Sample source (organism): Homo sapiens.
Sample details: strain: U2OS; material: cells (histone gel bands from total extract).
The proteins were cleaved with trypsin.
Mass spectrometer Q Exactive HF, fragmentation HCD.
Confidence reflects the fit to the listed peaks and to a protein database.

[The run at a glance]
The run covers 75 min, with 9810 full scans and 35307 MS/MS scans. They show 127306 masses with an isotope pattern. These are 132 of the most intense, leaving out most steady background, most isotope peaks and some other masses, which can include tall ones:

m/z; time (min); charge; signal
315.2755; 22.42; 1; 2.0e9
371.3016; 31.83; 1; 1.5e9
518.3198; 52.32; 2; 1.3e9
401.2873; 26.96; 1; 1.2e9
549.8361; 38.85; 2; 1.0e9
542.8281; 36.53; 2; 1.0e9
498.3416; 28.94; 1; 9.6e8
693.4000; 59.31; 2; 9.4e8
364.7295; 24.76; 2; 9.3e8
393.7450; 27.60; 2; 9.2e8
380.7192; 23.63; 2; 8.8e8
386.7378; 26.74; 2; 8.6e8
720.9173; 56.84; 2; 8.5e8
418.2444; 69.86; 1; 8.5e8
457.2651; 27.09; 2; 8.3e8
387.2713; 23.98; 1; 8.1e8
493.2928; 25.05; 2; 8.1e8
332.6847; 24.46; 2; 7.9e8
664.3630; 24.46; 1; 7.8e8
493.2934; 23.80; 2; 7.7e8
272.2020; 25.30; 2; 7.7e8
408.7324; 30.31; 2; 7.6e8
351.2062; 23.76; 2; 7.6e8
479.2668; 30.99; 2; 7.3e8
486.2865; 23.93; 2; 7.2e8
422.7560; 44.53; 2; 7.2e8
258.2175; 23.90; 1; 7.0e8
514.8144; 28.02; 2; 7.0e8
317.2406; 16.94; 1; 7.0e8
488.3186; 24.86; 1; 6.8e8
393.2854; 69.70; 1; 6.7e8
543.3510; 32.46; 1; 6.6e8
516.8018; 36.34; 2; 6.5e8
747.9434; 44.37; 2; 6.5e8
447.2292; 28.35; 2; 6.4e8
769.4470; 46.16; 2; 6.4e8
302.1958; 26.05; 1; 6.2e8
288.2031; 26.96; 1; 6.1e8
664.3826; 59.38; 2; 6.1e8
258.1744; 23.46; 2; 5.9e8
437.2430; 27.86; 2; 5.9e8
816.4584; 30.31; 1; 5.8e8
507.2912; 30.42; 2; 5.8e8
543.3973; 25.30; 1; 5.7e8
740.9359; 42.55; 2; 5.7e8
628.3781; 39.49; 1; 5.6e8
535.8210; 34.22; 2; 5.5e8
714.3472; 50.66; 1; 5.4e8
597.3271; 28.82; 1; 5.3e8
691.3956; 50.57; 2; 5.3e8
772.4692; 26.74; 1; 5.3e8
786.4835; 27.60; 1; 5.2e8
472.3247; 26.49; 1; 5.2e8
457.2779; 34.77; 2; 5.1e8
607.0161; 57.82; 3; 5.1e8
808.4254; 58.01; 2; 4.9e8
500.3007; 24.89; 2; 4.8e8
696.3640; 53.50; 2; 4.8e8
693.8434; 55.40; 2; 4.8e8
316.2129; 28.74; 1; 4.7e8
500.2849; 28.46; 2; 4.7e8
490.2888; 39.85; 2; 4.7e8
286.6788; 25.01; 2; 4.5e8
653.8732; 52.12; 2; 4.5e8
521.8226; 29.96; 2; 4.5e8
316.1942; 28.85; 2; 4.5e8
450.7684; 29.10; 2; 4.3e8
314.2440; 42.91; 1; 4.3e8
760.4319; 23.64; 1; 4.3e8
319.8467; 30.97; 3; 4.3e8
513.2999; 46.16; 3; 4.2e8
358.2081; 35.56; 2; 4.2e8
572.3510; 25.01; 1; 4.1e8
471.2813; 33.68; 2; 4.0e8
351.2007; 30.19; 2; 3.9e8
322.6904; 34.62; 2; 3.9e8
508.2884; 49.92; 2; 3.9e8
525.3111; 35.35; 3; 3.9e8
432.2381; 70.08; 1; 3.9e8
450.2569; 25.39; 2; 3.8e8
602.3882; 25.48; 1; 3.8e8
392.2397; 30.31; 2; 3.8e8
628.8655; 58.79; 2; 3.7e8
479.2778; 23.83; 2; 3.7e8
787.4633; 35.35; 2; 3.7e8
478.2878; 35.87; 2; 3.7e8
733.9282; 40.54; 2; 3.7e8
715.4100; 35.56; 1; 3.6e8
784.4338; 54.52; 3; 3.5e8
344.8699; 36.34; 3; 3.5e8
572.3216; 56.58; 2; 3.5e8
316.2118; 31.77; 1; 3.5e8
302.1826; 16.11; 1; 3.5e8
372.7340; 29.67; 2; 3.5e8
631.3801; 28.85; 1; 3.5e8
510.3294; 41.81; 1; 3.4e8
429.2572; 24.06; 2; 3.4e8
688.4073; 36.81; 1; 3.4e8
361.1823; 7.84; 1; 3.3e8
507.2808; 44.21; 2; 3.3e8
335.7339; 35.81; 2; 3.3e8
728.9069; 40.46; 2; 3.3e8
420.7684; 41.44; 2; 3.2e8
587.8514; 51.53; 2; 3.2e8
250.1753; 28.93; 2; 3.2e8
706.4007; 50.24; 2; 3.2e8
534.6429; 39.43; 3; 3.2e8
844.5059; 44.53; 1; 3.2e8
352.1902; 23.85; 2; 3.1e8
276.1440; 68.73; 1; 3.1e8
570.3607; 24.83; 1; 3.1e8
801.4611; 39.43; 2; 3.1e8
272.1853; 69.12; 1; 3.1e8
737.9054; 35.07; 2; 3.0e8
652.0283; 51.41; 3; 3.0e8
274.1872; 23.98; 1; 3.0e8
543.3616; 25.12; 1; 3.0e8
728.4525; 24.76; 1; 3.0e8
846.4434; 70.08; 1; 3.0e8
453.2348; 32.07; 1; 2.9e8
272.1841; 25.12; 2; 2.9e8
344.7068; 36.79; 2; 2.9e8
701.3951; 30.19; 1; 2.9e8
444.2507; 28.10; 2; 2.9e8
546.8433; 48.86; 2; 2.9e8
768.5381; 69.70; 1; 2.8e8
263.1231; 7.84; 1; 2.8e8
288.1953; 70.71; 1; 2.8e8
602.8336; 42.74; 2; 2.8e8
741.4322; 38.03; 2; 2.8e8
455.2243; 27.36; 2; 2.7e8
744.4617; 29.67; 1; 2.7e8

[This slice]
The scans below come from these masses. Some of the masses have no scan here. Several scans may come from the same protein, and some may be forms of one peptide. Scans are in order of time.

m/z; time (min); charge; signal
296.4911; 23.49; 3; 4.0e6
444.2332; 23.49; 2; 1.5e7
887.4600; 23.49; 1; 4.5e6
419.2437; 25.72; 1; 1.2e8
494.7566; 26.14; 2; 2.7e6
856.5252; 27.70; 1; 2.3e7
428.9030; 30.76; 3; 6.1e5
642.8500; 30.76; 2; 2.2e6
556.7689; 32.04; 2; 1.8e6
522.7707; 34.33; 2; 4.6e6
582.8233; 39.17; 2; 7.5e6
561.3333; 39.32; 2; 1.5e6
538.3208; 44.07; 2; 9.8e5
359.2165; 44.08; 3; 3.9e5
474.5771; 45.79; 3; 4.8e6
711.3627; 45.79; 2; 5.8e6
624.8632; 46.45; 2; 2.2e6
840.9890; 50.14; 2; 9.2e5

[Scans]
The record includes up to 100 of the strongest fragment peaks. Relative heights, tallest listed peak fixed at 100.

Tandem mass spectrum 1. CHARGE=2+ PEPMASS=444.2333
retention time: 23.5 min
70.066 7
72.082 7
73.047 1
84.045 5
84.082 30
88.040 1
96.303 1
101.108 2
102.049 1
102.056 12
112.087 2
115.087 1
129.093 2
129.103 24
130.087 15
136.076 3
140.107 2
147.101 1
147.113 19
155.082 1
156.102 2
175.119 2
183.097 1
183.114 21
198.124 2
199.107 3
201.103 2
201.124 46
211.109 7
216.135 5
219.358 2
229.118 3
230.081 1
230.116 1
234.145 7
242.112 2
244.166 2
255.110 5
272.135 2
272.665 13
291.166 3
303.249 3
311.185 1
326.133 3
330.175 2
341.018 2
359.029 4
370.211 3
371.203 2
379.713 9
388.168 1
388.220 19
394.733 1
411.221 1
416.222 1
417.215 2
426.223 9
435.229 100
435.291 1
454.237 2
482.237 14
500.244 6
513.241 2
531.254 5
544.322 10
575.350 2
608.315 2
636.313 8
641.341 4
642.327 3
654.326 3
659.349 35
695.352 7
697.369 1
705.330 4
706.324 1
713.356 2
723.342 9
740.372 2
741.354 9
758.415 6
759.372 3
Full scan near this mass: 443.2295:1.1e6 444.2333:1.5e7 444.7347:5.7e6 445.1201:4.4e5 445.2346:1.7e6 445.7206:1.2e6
Candidate peptides:
* EVDRPGSK [99%]
Source protein: Large ribosomal subunit protein uL3 (RPL3, P39023)
Marked peaks: 147.113: y1, 234.145: y2, 291.166: y3, 388.220: y4, 544.322: y5, 272.665: y5++, 659.349: y6, 330.175: y6++, 758.415: y7, 379.713: y7++, 229.118: b2, 500.244: b4, 654.326: b6, 741.354: b7, 129.103: y1-H2O, 130.087: y1-NH3, 216.135: y2-H2O, 370.211: y4-H2O, 641.341: y6-H2O, 642.327: y6-NH3, 371.203: y7-NH3++, 211.109: b2-H2O, 326.133: b3-H2O, 482.237: b4-H2O, 242.112: b4-NH3++, 636.313: b6-H2O, 723.342: b7-H2O, 102.056: a1, 201.124: a2, 713.356: a7, 435.229: parent-H2O++, 155.082: PG internal, 272.135: DR internal, 311.185: RPG internal, 70.066: P immonium, 72.082: V immonium, 84.045: E-H2O immonium, 84.082: K-NH3 immonium, 88.040: D immonium, 101.108: K immonium, 112.087: R-NH3 immonium

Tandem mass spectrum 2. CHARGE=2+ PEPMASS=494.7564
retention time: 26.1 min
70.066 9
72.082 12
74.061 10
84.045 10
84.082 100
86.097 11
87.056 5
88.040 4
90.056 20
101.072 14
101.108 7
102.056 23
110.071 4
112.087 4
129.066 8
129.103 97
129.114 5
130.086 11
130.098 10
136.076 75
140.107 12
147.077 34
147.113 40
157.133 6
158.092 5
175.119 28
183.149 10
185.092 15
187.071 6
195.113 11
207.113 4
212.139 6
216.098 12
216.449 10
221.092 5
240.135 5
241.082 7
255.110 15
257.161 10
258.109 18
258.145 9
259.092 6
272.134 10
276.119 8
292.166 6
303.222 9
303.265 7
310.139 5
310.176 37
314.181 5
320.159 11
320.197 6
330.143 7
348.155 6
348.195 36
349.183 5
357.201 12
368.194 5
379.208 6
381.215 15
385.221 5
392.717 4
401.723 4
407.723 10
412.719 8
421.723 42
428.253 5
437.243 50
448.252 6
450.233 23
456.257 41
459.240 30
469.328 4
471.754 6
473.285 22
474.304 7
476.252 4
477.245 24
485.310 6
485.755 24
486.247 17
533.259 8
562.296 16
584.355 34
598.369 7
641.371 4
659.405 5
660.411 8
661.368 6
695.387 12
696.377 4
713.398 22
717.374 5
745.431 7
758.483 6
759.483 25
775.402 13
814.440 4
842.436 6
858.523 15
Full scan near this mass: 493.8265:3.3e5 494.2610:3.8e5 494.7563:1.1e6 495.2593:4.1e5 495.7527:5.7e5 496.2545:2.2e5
Candidate peptides:
* DRIAKEEGA [99%]
Source protein: Large ribosomal subunit protein uL3 (RPL3, P39023)
Marked peaks: 90.056: y1, 147.077: y2, 276.119: y3, 533.259: y5, 717.374: y7, 437.243: y8++, 272.134: b2, 385.221: b3, 456.257: b4, 584.355: b5, 713.398: b6, 357.201: b6++, 842.436: b7, 421.723: b7++, 450.233: b8++, 129.066: y2-H2O, 258.109: y3-H2O, 255.110: b2-NH3, 368.194: b3-NH3, 695.387: b6-H2O, 348.195: b6-H2O++, 412.719: b7-H2O++, 88.040: a1, 814.440: a7, 485.755: parent-H2O++, 486.247: parent-NH3++, 469.328: RIAK internal, 84.045: E-H2O immonium, 84.082: K-NH3 immonium, 86.097: L/I immonium, 101.108: K immonium, 102.056: E immonium, 112.087: R-NH3 immonium, 129.114: R immonium

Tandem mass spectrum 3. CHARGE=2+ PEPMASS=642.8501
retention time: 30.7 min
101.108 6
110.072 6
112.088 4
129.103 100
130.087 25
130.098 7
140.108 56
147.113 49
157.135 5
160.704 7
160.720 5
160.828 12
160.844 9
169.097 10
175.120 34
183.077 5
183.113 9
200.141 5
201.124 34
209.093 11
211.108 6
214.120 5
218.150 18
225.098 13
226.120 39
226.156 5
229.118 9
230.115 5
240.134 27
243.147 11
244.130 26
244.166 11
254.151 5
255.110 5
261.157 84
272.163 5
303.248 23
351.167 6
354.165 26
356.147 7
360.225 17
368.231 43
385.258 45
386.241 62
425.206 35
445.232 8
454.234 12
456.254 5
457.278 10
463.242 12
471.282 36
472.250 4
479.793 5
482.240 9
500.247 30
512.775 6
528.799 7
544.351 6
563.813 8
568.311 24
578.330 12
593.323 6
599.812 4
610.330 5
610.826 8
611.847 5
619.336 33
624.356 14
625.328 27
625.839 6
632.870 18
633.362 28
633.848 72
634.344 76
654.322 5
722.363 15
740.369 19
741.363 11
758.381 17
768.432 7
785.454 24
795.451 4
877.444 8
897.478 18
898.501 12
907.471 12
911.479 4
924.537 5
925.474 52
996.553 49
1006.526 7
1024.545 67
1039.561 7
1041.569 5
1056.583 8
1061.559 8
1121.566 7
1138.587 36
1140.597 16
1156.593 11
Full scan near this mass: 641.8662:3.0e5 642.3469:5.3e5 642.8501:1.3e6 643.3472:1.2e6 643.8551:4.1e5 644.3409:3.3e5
Compared with scan 1, this peptide measures about 397.23 Da heavier. Recurring here: that scan's b2, b4, b6, b7 and y1. Moved by the same mass, divided by the ion's charge: scan 1's y4 to 785.454 (y7 here), y5++ to 471.282 (y8++ here), y6 to 1056.583 (y9 here), y6++ to 528.799 (y9++ here), y7++ to 578.330 (y10++ here).
Candidate peptides:
* EVDRPGSK[Propionyl]VNK [90%]
Source protein: Large ribosomal subunit protein uL3 (RPL3, P39023)
Marked peaks: 147.113: y1, 261.157: y2, 360.225: y3, 544.351: y4, 785.454: y7, 471.282: y8++, 1056.583: y9, 528.799: y9++, 578.330: y10++, 229.118: b2, 500.247: b4, 654.322: b6, 741.363: b7, 925.474: b8, 463.242: b8++, 1024.545: b9, 512.775: b9++, 1138.587: b10, 129.103: y1-H2O, 130.087: y1-NH3, 243.147: y2-H2O, 244.130: y2-NH3, 768.432: y7-NH3, 924.537: y8-NH3, 1039.561: y9-NH3, 211.108: b2-H2O, 482.240: b4-H2O, 907.471: b8-H2O, 454.234: b8-H2O++, 1006.526: b9-H2O, 1121.566: b10-NH3, 201.124: a2, 472.250: a4, 897.478: a8, 996.553: a9, 633.848: parent-H2O++, 634.344: parent-NH3++, 214.120: VN internal, 244.166: SK[Propionyl]-CO internal, 254.151: SK[Propionyl]-H2O internal, 272.163: SK[Propionyl] internal, 101.108: K immonium, 112.088: R-NH3 immonium

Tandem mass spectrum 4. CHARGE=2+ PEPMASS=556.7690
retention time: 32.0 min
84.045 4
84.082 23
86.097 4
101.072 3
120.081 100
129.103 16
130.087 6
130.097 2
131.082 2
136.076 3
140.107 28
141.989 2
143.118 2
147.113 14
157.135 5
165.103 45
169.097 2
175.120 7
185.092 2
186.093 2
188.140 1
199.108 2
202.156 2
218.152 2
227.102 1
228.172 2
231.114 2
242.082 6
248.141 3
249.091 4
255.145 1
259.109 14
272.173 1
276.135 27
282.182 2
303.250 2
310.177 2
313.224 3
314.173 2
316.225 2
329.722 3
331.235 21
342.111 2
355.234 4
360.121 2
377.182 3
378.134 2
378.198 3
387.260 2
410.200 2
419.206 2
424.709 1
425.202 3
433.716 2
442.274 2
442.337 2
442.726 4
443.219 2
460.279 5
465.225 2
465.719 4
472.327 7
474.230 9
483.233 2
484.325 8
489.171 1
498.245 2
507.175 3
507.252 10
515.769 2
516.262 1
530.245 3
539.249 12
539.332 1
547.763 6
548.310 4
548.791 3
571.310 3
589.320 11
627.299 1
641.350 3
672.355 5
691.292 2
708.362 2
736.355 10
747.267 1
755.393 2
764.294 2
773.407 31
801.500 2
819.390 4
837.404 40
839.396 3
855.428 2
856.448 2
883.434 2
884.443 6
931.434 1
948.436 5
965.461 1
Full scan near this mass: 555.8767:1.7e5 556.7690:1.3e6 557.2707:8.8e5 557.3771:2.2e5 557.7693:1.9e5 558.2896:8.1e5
Candidate peptides:
* FQTM[Oxidation]EEK[Propionyl]K [90%]
Source protein: Large ribosomal subunit protein uL3 (RPL3, P39023)
Marked peaks: 147.113: y1, 331.235: y2, 460.279: y3, 589.320: y4, 736.355: y5, 837.404: y6, 419.206: y6++, 965.461: y7, 483.233: y7++, 276.135: b2, 377.182: b3, 129.103: y1-H2O, 130.087: y1-NH3, 313.224: y2-H2O, 571.310: y4-H2O, 672.355: y5-CH4SO, 773.407: y6-CH4SO, 819.390: y6-H2O, 410.200: y6-H2O++, 948.436: y7-NH3, 474.230: y7-H2O++, 259.109: b2-NH3, 764.294: b6-H2O, 248.141: a2, 547.763: parent-H2O++, 249.091: TM[Oxidation] internal, 314.173: EK[Propionyl] internal, 360.121: TM[Oxidation]E-H2O internal, 378.134: TM[Oxidation]E internal, 507.175: TM[Oxidation]EE internal, 84.045: E-H2O immonium, 84.082: K-NH3 immonium, 101.072: Q immonium, 120.081: F immonium

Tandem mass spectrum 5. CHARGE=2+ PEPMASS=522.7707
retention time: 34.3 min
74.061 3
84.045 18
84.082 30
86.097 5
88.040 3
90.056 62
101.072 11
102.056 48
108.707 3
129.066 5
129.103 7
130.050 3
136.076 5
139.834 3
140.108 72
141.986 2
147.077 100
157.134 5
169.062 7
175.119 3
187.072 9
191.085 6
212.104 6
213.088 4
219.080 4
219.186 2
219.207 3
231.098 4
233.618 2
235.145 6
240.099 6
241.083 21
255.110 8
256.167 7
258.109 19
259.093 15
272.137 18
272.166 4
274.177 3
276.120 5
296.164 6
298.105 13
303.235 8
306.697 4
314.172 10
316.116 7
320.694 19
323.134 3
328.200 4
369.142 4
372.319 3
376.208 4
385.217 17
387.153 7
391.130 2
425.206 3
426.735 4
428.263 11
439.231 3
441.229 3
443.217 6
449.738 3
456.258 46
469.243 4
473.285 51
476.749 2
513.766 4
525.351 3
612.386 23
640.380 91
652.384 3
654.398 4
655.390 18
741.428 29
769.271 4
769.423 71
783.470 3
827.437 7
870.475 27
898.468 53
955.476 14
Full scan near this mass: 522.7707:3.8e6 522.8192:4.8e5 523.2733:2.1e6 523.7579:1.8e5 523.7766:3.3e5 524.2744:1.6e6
Relative to scan 2, this peptide measures about 56.03 Da heavier. Shared peaks include scan 2's b2, b3, b4, y1, y2 and y3. Shifted by that mass, divided by the ion's charge: scan 2's b5 to 640.380, b6 to 769.423, b7 to 898.468, b7++ to 449.738.
Candidate peptides:
* DRIAK[Propionyl]EEGA [90%]
Source protein: Large ribosomal subunit protein uL3 (RPL3, P39023)
Marked peaks: 90.056: y1, 147.077: y2, 276.120: y3, 272.137: b2, 385.217: b3, 456.258: b4, 640.380: b5, 320.694: b5++, 769.423: b6, 898.468: b7, 449.738: b7++, 129.066: y2-H2O, 258.109: y3-H2O, 387.153: y4-H2O, 255.110: b2-NH3, 439.231: b4-NH3, 376.208: b6-H2O++, 441.229: b7-NH3++, 469.243: b8-H2O++, 88.040: a1, 428.263: a4, 612.386: a5, 741.428: a6, 870.475: a7, 513.766: parent-H2O++, 169.062: EG-H2O internal, 187.072: EG internal, 231.098: EE-CO internal, 241.083: EE-H2O internal, 256.167: AK[Propionyl] internal, 259.093: EE internal, 296.164: K[Propionyl]E-H2O internal, 298.105: EEG-H2O internal, 314.172: K[Propionyl]E internal, 316.116: EEG internal, 425.206: K[Propionyl]EE-H2O internal, 443.217: K[Propionyl]EE internal, 525.351: RIAK[Propionyl] internal, 84.045: E-H2O immonium, 86.097: L/I immonium, 102.056: E immonium

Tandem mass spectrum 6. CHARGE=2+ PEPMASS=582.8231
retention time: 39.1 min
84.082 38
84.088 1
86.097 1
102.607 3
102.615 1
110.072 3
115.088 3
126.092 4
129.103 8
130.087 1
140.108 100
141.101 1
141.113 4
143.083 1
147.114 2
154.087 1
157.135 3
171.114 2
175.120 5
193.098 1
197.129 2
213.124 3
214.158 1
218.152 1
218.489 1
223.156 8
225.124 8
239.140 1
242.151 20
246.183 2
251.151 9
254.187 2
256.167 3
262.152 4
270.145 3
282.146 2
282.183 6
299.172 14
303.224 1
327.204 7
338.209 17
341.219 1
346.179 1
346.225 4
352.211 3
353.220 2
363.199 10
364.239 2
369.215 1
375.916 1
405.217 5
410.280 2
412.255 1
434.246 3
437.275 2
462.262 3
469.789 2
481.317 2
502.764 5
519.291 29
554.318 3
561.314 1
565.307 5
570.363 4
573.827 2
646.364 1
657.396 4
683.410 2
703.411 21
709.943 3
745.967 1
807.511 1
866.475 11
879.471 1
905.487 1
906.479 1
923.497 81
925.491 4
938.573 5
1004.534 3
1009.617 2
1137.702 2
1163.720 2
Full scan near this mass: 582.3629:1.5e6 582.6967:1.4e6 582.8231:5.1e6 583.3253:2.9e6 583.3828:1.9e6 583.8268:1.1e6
Candidate peptides:
* GK[Propionyl]GYK[Propionyl]GVTSR [90%]
Source protein: Large ribosomal subunit protein uL3 (RPL3, P39023)
Marked peaks: 175.120: y1, 262.152: y2, 363.199: y3, 519.291: y5, 703.411: y6, 352.211: y6++, 866.475: y7, 923.497: y8, 554.318: y9++, 242.151: b2, 299.172: b3, 646.364: b5, 905.487: y8-H2O, 906.479: y8-NH3, 225.124: b2-NH3, 282.146: b3-NH3, 214.158: a2, 341.219: K[Propionyl]GV internal, 405.217: K[Propionyl]GY internal

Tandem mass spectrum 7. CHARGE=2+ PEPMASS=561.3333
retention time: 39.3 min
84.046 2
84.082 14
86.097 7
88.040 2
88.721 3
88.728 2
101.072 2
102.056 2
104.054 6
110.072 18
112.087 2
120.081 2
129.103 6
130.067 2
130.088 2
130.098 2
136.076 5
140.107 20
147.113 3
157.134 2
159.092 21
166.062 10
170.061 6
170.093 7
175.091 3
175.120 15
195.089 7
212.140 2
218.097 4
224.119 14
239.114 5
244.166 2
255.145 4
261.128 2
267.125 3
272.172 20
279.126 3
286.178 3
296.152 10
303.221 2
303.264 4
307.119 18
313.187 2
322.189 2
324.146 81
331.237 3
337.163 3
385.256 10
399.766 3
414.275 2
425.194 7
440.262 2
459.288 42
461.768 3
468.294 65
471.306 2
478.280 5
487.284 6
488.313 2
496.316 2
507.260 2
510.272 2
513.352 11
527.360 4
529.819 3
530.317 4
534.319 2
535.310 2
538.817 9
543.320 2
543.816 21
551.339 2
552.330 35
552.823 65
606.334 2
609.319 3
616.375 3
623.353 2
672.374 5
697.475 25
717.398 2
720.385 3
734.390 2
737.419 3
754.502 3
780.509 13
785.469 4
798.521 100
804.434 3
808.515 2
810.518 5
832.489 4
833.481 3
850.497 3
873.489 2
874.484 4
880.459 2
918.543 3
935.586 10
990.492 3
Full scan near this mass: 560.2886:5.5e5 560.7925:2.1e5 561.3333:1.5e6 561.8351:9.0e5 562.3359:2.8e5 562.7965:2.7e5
Candidate peptides:
* WHTK[Propionyl]KLPR [90%]
Source protein: Large ribosomal subunit protein uL3 (RPL3, P39023) (or a close relative)
Marked peaks: 175.120: y1, 272.172: y2, 385.256: y3, 513.352: y4, 697.475: y5, 798.521: y6, 399.766: y6++, 935.586: y7, 468.294: y7++, 324.146: b2, 425.194: b3, 609.319: b4, 850.497: b6, 255.145: y2-NH3, 780.509: y6-H2O, 459.288: y7-H2O++, 720.385: b5-NH3, 832.489: b6-H2O, 296.152: a2, 552.330: parent-H2O++, 552.823: parent-NH3++, 239.114: HT internal, 286.178: TK[Propionyl] internal, 414.275: TK[Propionyl]K internal, 527.360: TK[Propionyl]KL internal, 84.082: K-NH3 immonium, 86.097: L/I immonium, 110.072: H immonium, 112.087: R-NH3 immonium, 159.092: W immonium

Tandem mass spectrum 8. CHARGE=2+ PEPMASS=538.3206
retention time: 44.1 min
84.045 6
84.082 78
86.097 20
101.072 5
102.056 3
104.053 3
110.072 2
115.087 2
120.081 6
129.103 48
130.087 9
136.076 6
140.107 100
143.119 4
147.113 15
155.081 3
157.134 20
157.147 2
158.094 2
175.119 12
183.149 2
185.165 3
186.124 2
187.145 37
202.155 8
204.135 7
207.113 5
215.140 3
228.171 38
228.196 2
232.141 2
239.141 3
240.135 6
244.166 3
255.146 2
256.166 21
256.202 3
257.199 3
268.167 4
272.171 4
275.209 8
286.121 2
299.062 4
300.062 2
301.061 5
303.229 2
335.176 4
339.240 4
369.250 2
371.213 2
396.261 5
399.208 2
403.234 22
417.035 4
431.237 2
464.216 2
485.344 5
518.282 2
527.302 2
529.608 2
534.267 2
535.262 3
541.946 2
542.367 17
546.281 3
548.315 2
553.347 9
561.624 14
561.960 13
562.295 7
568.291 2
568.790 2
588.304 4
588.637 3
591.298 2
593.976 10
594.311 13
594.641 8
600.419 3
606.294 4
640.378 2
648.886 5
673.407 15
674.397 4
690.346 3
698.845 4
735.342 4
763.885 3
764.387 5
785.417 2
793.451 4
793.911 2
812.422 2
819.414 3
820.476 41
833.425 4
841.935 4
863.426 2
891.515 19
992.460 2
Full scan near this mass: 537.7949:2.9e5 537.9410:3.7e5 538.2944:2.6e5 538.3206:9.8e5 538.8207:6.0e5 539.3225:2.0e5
Candidate peptides:
* K[Propionyl]AFMGPLKK [90%]
Source protein: Large ribosomal subunit protein uL3 (RPL3, P39023)
Marked peaks: 147.113: y1, 275.209: y2, 485.344: y4, 542.367: y5, 673.407: y6, 820.476: y7, 891.515: y8, 256.166: b2, 403.234: b3, 591.298: b5, 129.103: y1-H2O, 130.087: y1-NH3, 257.199: y2-H2O, 239.141: b2-NH3, 157.134: a1, 228.171: a2, 268.167: GPL internal, 286.121: MGP internal, 339.240: PLK internal, 396.261: GPLK internal, 399.208: MGPL internal, 84.082: K-NH3 immonium, 86.097: L/I immonium, 104.053: M immonium, 120.081: F immonium

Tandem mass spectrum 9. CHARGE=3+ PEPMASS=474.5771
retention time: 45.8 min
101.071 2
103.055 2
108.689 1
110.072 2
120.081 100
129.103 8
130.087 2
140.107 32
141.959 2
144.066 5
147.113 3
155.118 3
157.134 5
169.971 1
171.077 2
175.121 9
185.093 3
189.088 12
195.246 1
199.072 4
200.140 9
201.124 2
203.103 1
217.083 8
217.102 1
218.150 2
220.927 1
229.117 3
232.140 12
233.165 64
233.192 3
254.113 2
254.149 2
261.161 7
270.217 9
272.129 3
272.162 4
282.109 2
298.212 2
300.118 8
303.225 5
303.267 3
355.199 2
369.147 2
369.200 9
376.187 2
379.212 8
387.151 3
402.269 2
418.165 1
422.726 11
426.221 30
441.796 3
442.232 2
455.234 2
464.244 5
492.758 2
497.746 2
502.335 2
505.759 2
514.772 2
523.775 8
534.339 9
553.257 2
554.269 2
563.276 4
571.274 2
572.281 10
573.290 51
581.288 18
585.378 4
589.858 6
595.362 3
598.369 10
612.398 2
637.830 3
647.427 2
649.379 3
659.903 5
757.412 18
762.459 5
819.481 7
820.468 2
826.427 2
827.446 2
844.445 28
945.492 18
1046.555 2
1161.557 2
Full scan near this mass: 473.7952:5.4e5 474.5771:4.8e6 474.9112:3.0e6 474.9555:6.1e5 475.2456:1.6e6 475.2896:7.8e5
Candidate peptides:
* FIDTTSK[Propionyl]FGHGR [90%]
Source protein: Large ribosomal subunit protein uL3 (RPL3, P39023) (or a close relative)
Marked peaks: 175.121: y1, 232.140: y2, 369.200: y3, 426.221: y4, 573.290: y5, 757.412: y6, 379.212: y6++, 844.445: y7, 422.726: y7++, 945.492: y8, 523.775: y9++, 1161.557: y10, 581.288: y10++, 637.830: y11++, 261.161: b2, 376.187: b3, 826.427: y7-H2O, 464.244: y8-H2O++, 514.772: y9-H2O++, 572.281: y10-H2O++, 233.165: a2, 171.077: TS-H2O internal, 185.093: TT-H2O internal, 189.088: TS internal, 199.072: DT-H2O internal, 201.124: ID-CO internal, 203.103: TT internal, 217.083: DT internal, 229.117: ID internal, 254.149: SK[Propionyl]-H2O internal, 272.162: SK[Propionyl] internal, 110.072: H immonium, 120.081: F immonium

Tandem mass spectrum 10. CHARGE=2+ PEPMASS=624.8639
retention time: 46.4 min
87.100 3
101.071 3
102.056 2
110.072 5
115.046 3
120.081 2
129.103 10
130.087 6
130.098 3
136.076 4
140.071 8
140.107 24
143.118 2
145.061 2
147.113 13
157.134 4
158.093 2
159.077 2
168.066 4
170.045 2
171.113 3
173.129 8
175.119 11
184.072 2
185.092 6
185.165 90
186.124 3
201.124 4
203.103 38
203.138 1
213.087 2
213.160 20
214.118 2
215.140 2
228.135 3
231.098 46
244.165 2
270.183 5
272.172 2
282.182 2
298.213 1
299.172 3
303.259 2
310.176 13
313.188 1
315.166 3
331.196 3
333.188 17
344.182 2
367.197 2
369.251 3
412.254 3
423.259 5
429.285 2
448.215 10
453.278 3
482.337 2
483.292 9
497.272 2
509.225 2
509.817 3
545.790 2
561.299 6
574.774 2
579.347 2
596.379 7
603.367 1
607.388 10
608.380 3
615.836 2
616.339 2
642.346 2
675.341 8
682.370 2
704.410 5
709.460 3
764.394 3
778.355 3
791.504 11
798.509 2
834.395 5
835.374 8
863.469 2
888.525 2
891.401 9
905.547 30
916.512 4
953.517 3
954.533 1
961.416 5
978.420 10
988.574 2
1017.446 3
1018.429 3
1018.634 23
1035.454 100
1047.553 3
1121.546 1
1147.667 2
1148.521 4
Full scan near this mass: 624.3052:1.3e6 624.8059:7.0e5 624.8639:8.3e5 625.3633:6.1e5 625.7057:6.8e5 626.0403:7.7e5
Candidate peptides:
* TEINK[Propionyl]K[Propionyl]IYK [90%]
Source protein: Large ribosomal subunit protein uL3 (RPL3, P39023)
Marked peaks: 147.113: y1, 310.176: y2, 423.259: y3, 607.388: y4, 791.504: y5, 905.547: y6, 453.278: y6++, 1018.634: y7, 509.817: y7++, 1147.667: y8, 231.098: b2, 344.182: b3, 642.346: b5, 129.103: y1-H2O, 130.087: y1-NH3, 888.525: y6-NH3, 213.087: b2-H2O, 203.103: a2, 412.254: INK[Propionyl] internal, 482.337: K[Propionyl]K[Propionyl]I internal, 483.292: NK[Propionyl]K[Propionyl] internal, 596.379: INK[Propionyl]K[Propionyl] internal, 102.056: E immonium, 136.076: Y immonium

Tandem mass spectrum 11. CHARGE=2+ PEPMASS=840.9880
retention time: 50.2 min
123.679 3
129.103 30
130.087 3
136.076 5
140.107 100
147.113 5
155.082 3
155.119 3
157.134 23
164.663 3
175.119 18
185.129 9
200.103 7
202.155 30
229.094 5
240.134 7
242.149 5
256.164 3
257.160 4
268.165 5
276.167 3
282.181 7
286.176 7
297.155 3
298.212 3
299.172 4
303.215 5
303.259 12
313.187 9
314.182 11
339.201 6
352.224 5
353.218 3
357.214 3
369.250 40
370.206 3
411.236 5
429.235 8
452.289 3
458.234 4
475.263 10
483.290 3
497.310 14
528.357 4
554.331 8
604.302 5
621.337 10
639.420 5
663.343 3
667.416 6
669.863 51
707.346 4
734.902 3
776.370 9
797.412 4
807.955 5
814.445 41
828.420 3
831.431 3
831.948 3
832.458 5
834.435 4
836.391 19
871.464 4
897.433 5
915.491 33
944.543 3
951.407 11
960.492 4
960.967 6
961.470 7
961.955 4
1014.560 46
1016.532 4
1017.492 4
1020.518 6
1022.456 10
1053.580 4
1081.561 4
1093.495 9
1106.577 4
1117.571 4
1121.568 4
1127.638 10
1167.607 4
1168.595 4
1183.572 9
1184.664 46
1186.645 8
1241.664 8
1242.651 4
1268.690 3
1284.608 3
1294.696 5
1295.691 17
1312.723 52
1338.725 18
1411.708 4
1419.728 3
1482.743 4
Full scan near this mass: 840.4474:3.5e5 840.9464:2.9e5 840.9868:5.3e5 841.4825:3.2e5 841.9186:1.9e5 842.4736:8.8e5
Candidate peptides:
* K[Propionyl]K[Propionyl]QGIVTPIEAQTR [90%]
Source protein: RNA-binding protein 10 (RBM10, P98175)
Marked peaks: 175.119: y1, 276.167: y2, 475.263: y4, 604.302: y5, 814.445: y7, 915.491: y8, 1014.560: y9, 1127.638: y10, 1184.664: y11, 1312.723: y12, 369.250: b2, 497.310: b3, 554.331: b4, 667.416: b5, 458.234: y4-NH3, 797.412: y7-NH3, 1295.691: y12-NH3, 352.224: b2-NH3, 157.134: a1, 639.420: a5, 299.172: QGI internal, 483.290: K[Propionyl]QGI internal

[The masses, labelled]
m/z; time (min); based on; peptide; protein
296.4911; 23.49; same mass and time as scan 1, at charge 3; EVDRPGSK; RPL3
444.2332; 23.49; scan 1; EVDRPGSK; RPL3
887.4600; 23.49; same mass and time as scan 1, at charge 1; EVDRPGSK; RPL3
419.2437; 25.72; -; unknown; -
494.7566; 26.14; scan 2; DRIAKEEGA; RPL3
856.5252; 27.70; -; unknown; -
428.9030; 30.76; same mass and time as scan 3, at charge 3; EVDRPGSK[Propionyl]VNK; RPL3
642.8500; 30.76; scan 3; EVDRPGSK[Propionyl]VNK; RPL3
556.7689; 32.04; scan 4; FQTM[Oxidation]EEK[Propionyl]K; RPL3
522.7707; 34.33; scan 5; DRIAK[Propionyl]EEGA; RPL3
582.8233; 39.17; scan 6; GK[Propionyl]GYK[Propionyl]GVTSR; RPL3
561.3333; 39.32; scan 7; WHTK[Propionyl]KLPR; RPL3 (or a close relative)
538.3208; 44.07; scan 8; K[Propionyl]AFMGPLKK; RPL3
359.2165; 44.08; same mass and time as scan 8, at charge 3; K[Propionyl]AFMGPLKK; RPL3
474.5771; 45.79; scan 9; FIDTTSK[Propionyl]FGHGR; RPL3 (or a close relative)
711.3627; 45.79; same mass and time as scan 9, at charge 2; FIDTTSK[Propionyl]FGHGR; RPL3 (or a close relative)
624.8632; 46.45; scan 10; TEINK[Propionyl]K[Propionyl]IYK; RPL3
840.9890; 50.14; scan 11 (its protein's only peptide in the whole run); K[Propionyl]K[Propionyl]QGIVTPIEAQTR; RBM10 (rests on one peptide)

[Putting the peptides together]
- Scans 1, 2, 3, 4, 5, 6, 7, 8, 9 and 10: 9 peptides of Large ribosomal subunit protein uL3 (RPL3, P39023). These scans cover residues 59-69, 225-242, 278-286 and 367-403 of its 403 residues. 2 of the peptides could also come from a close relative.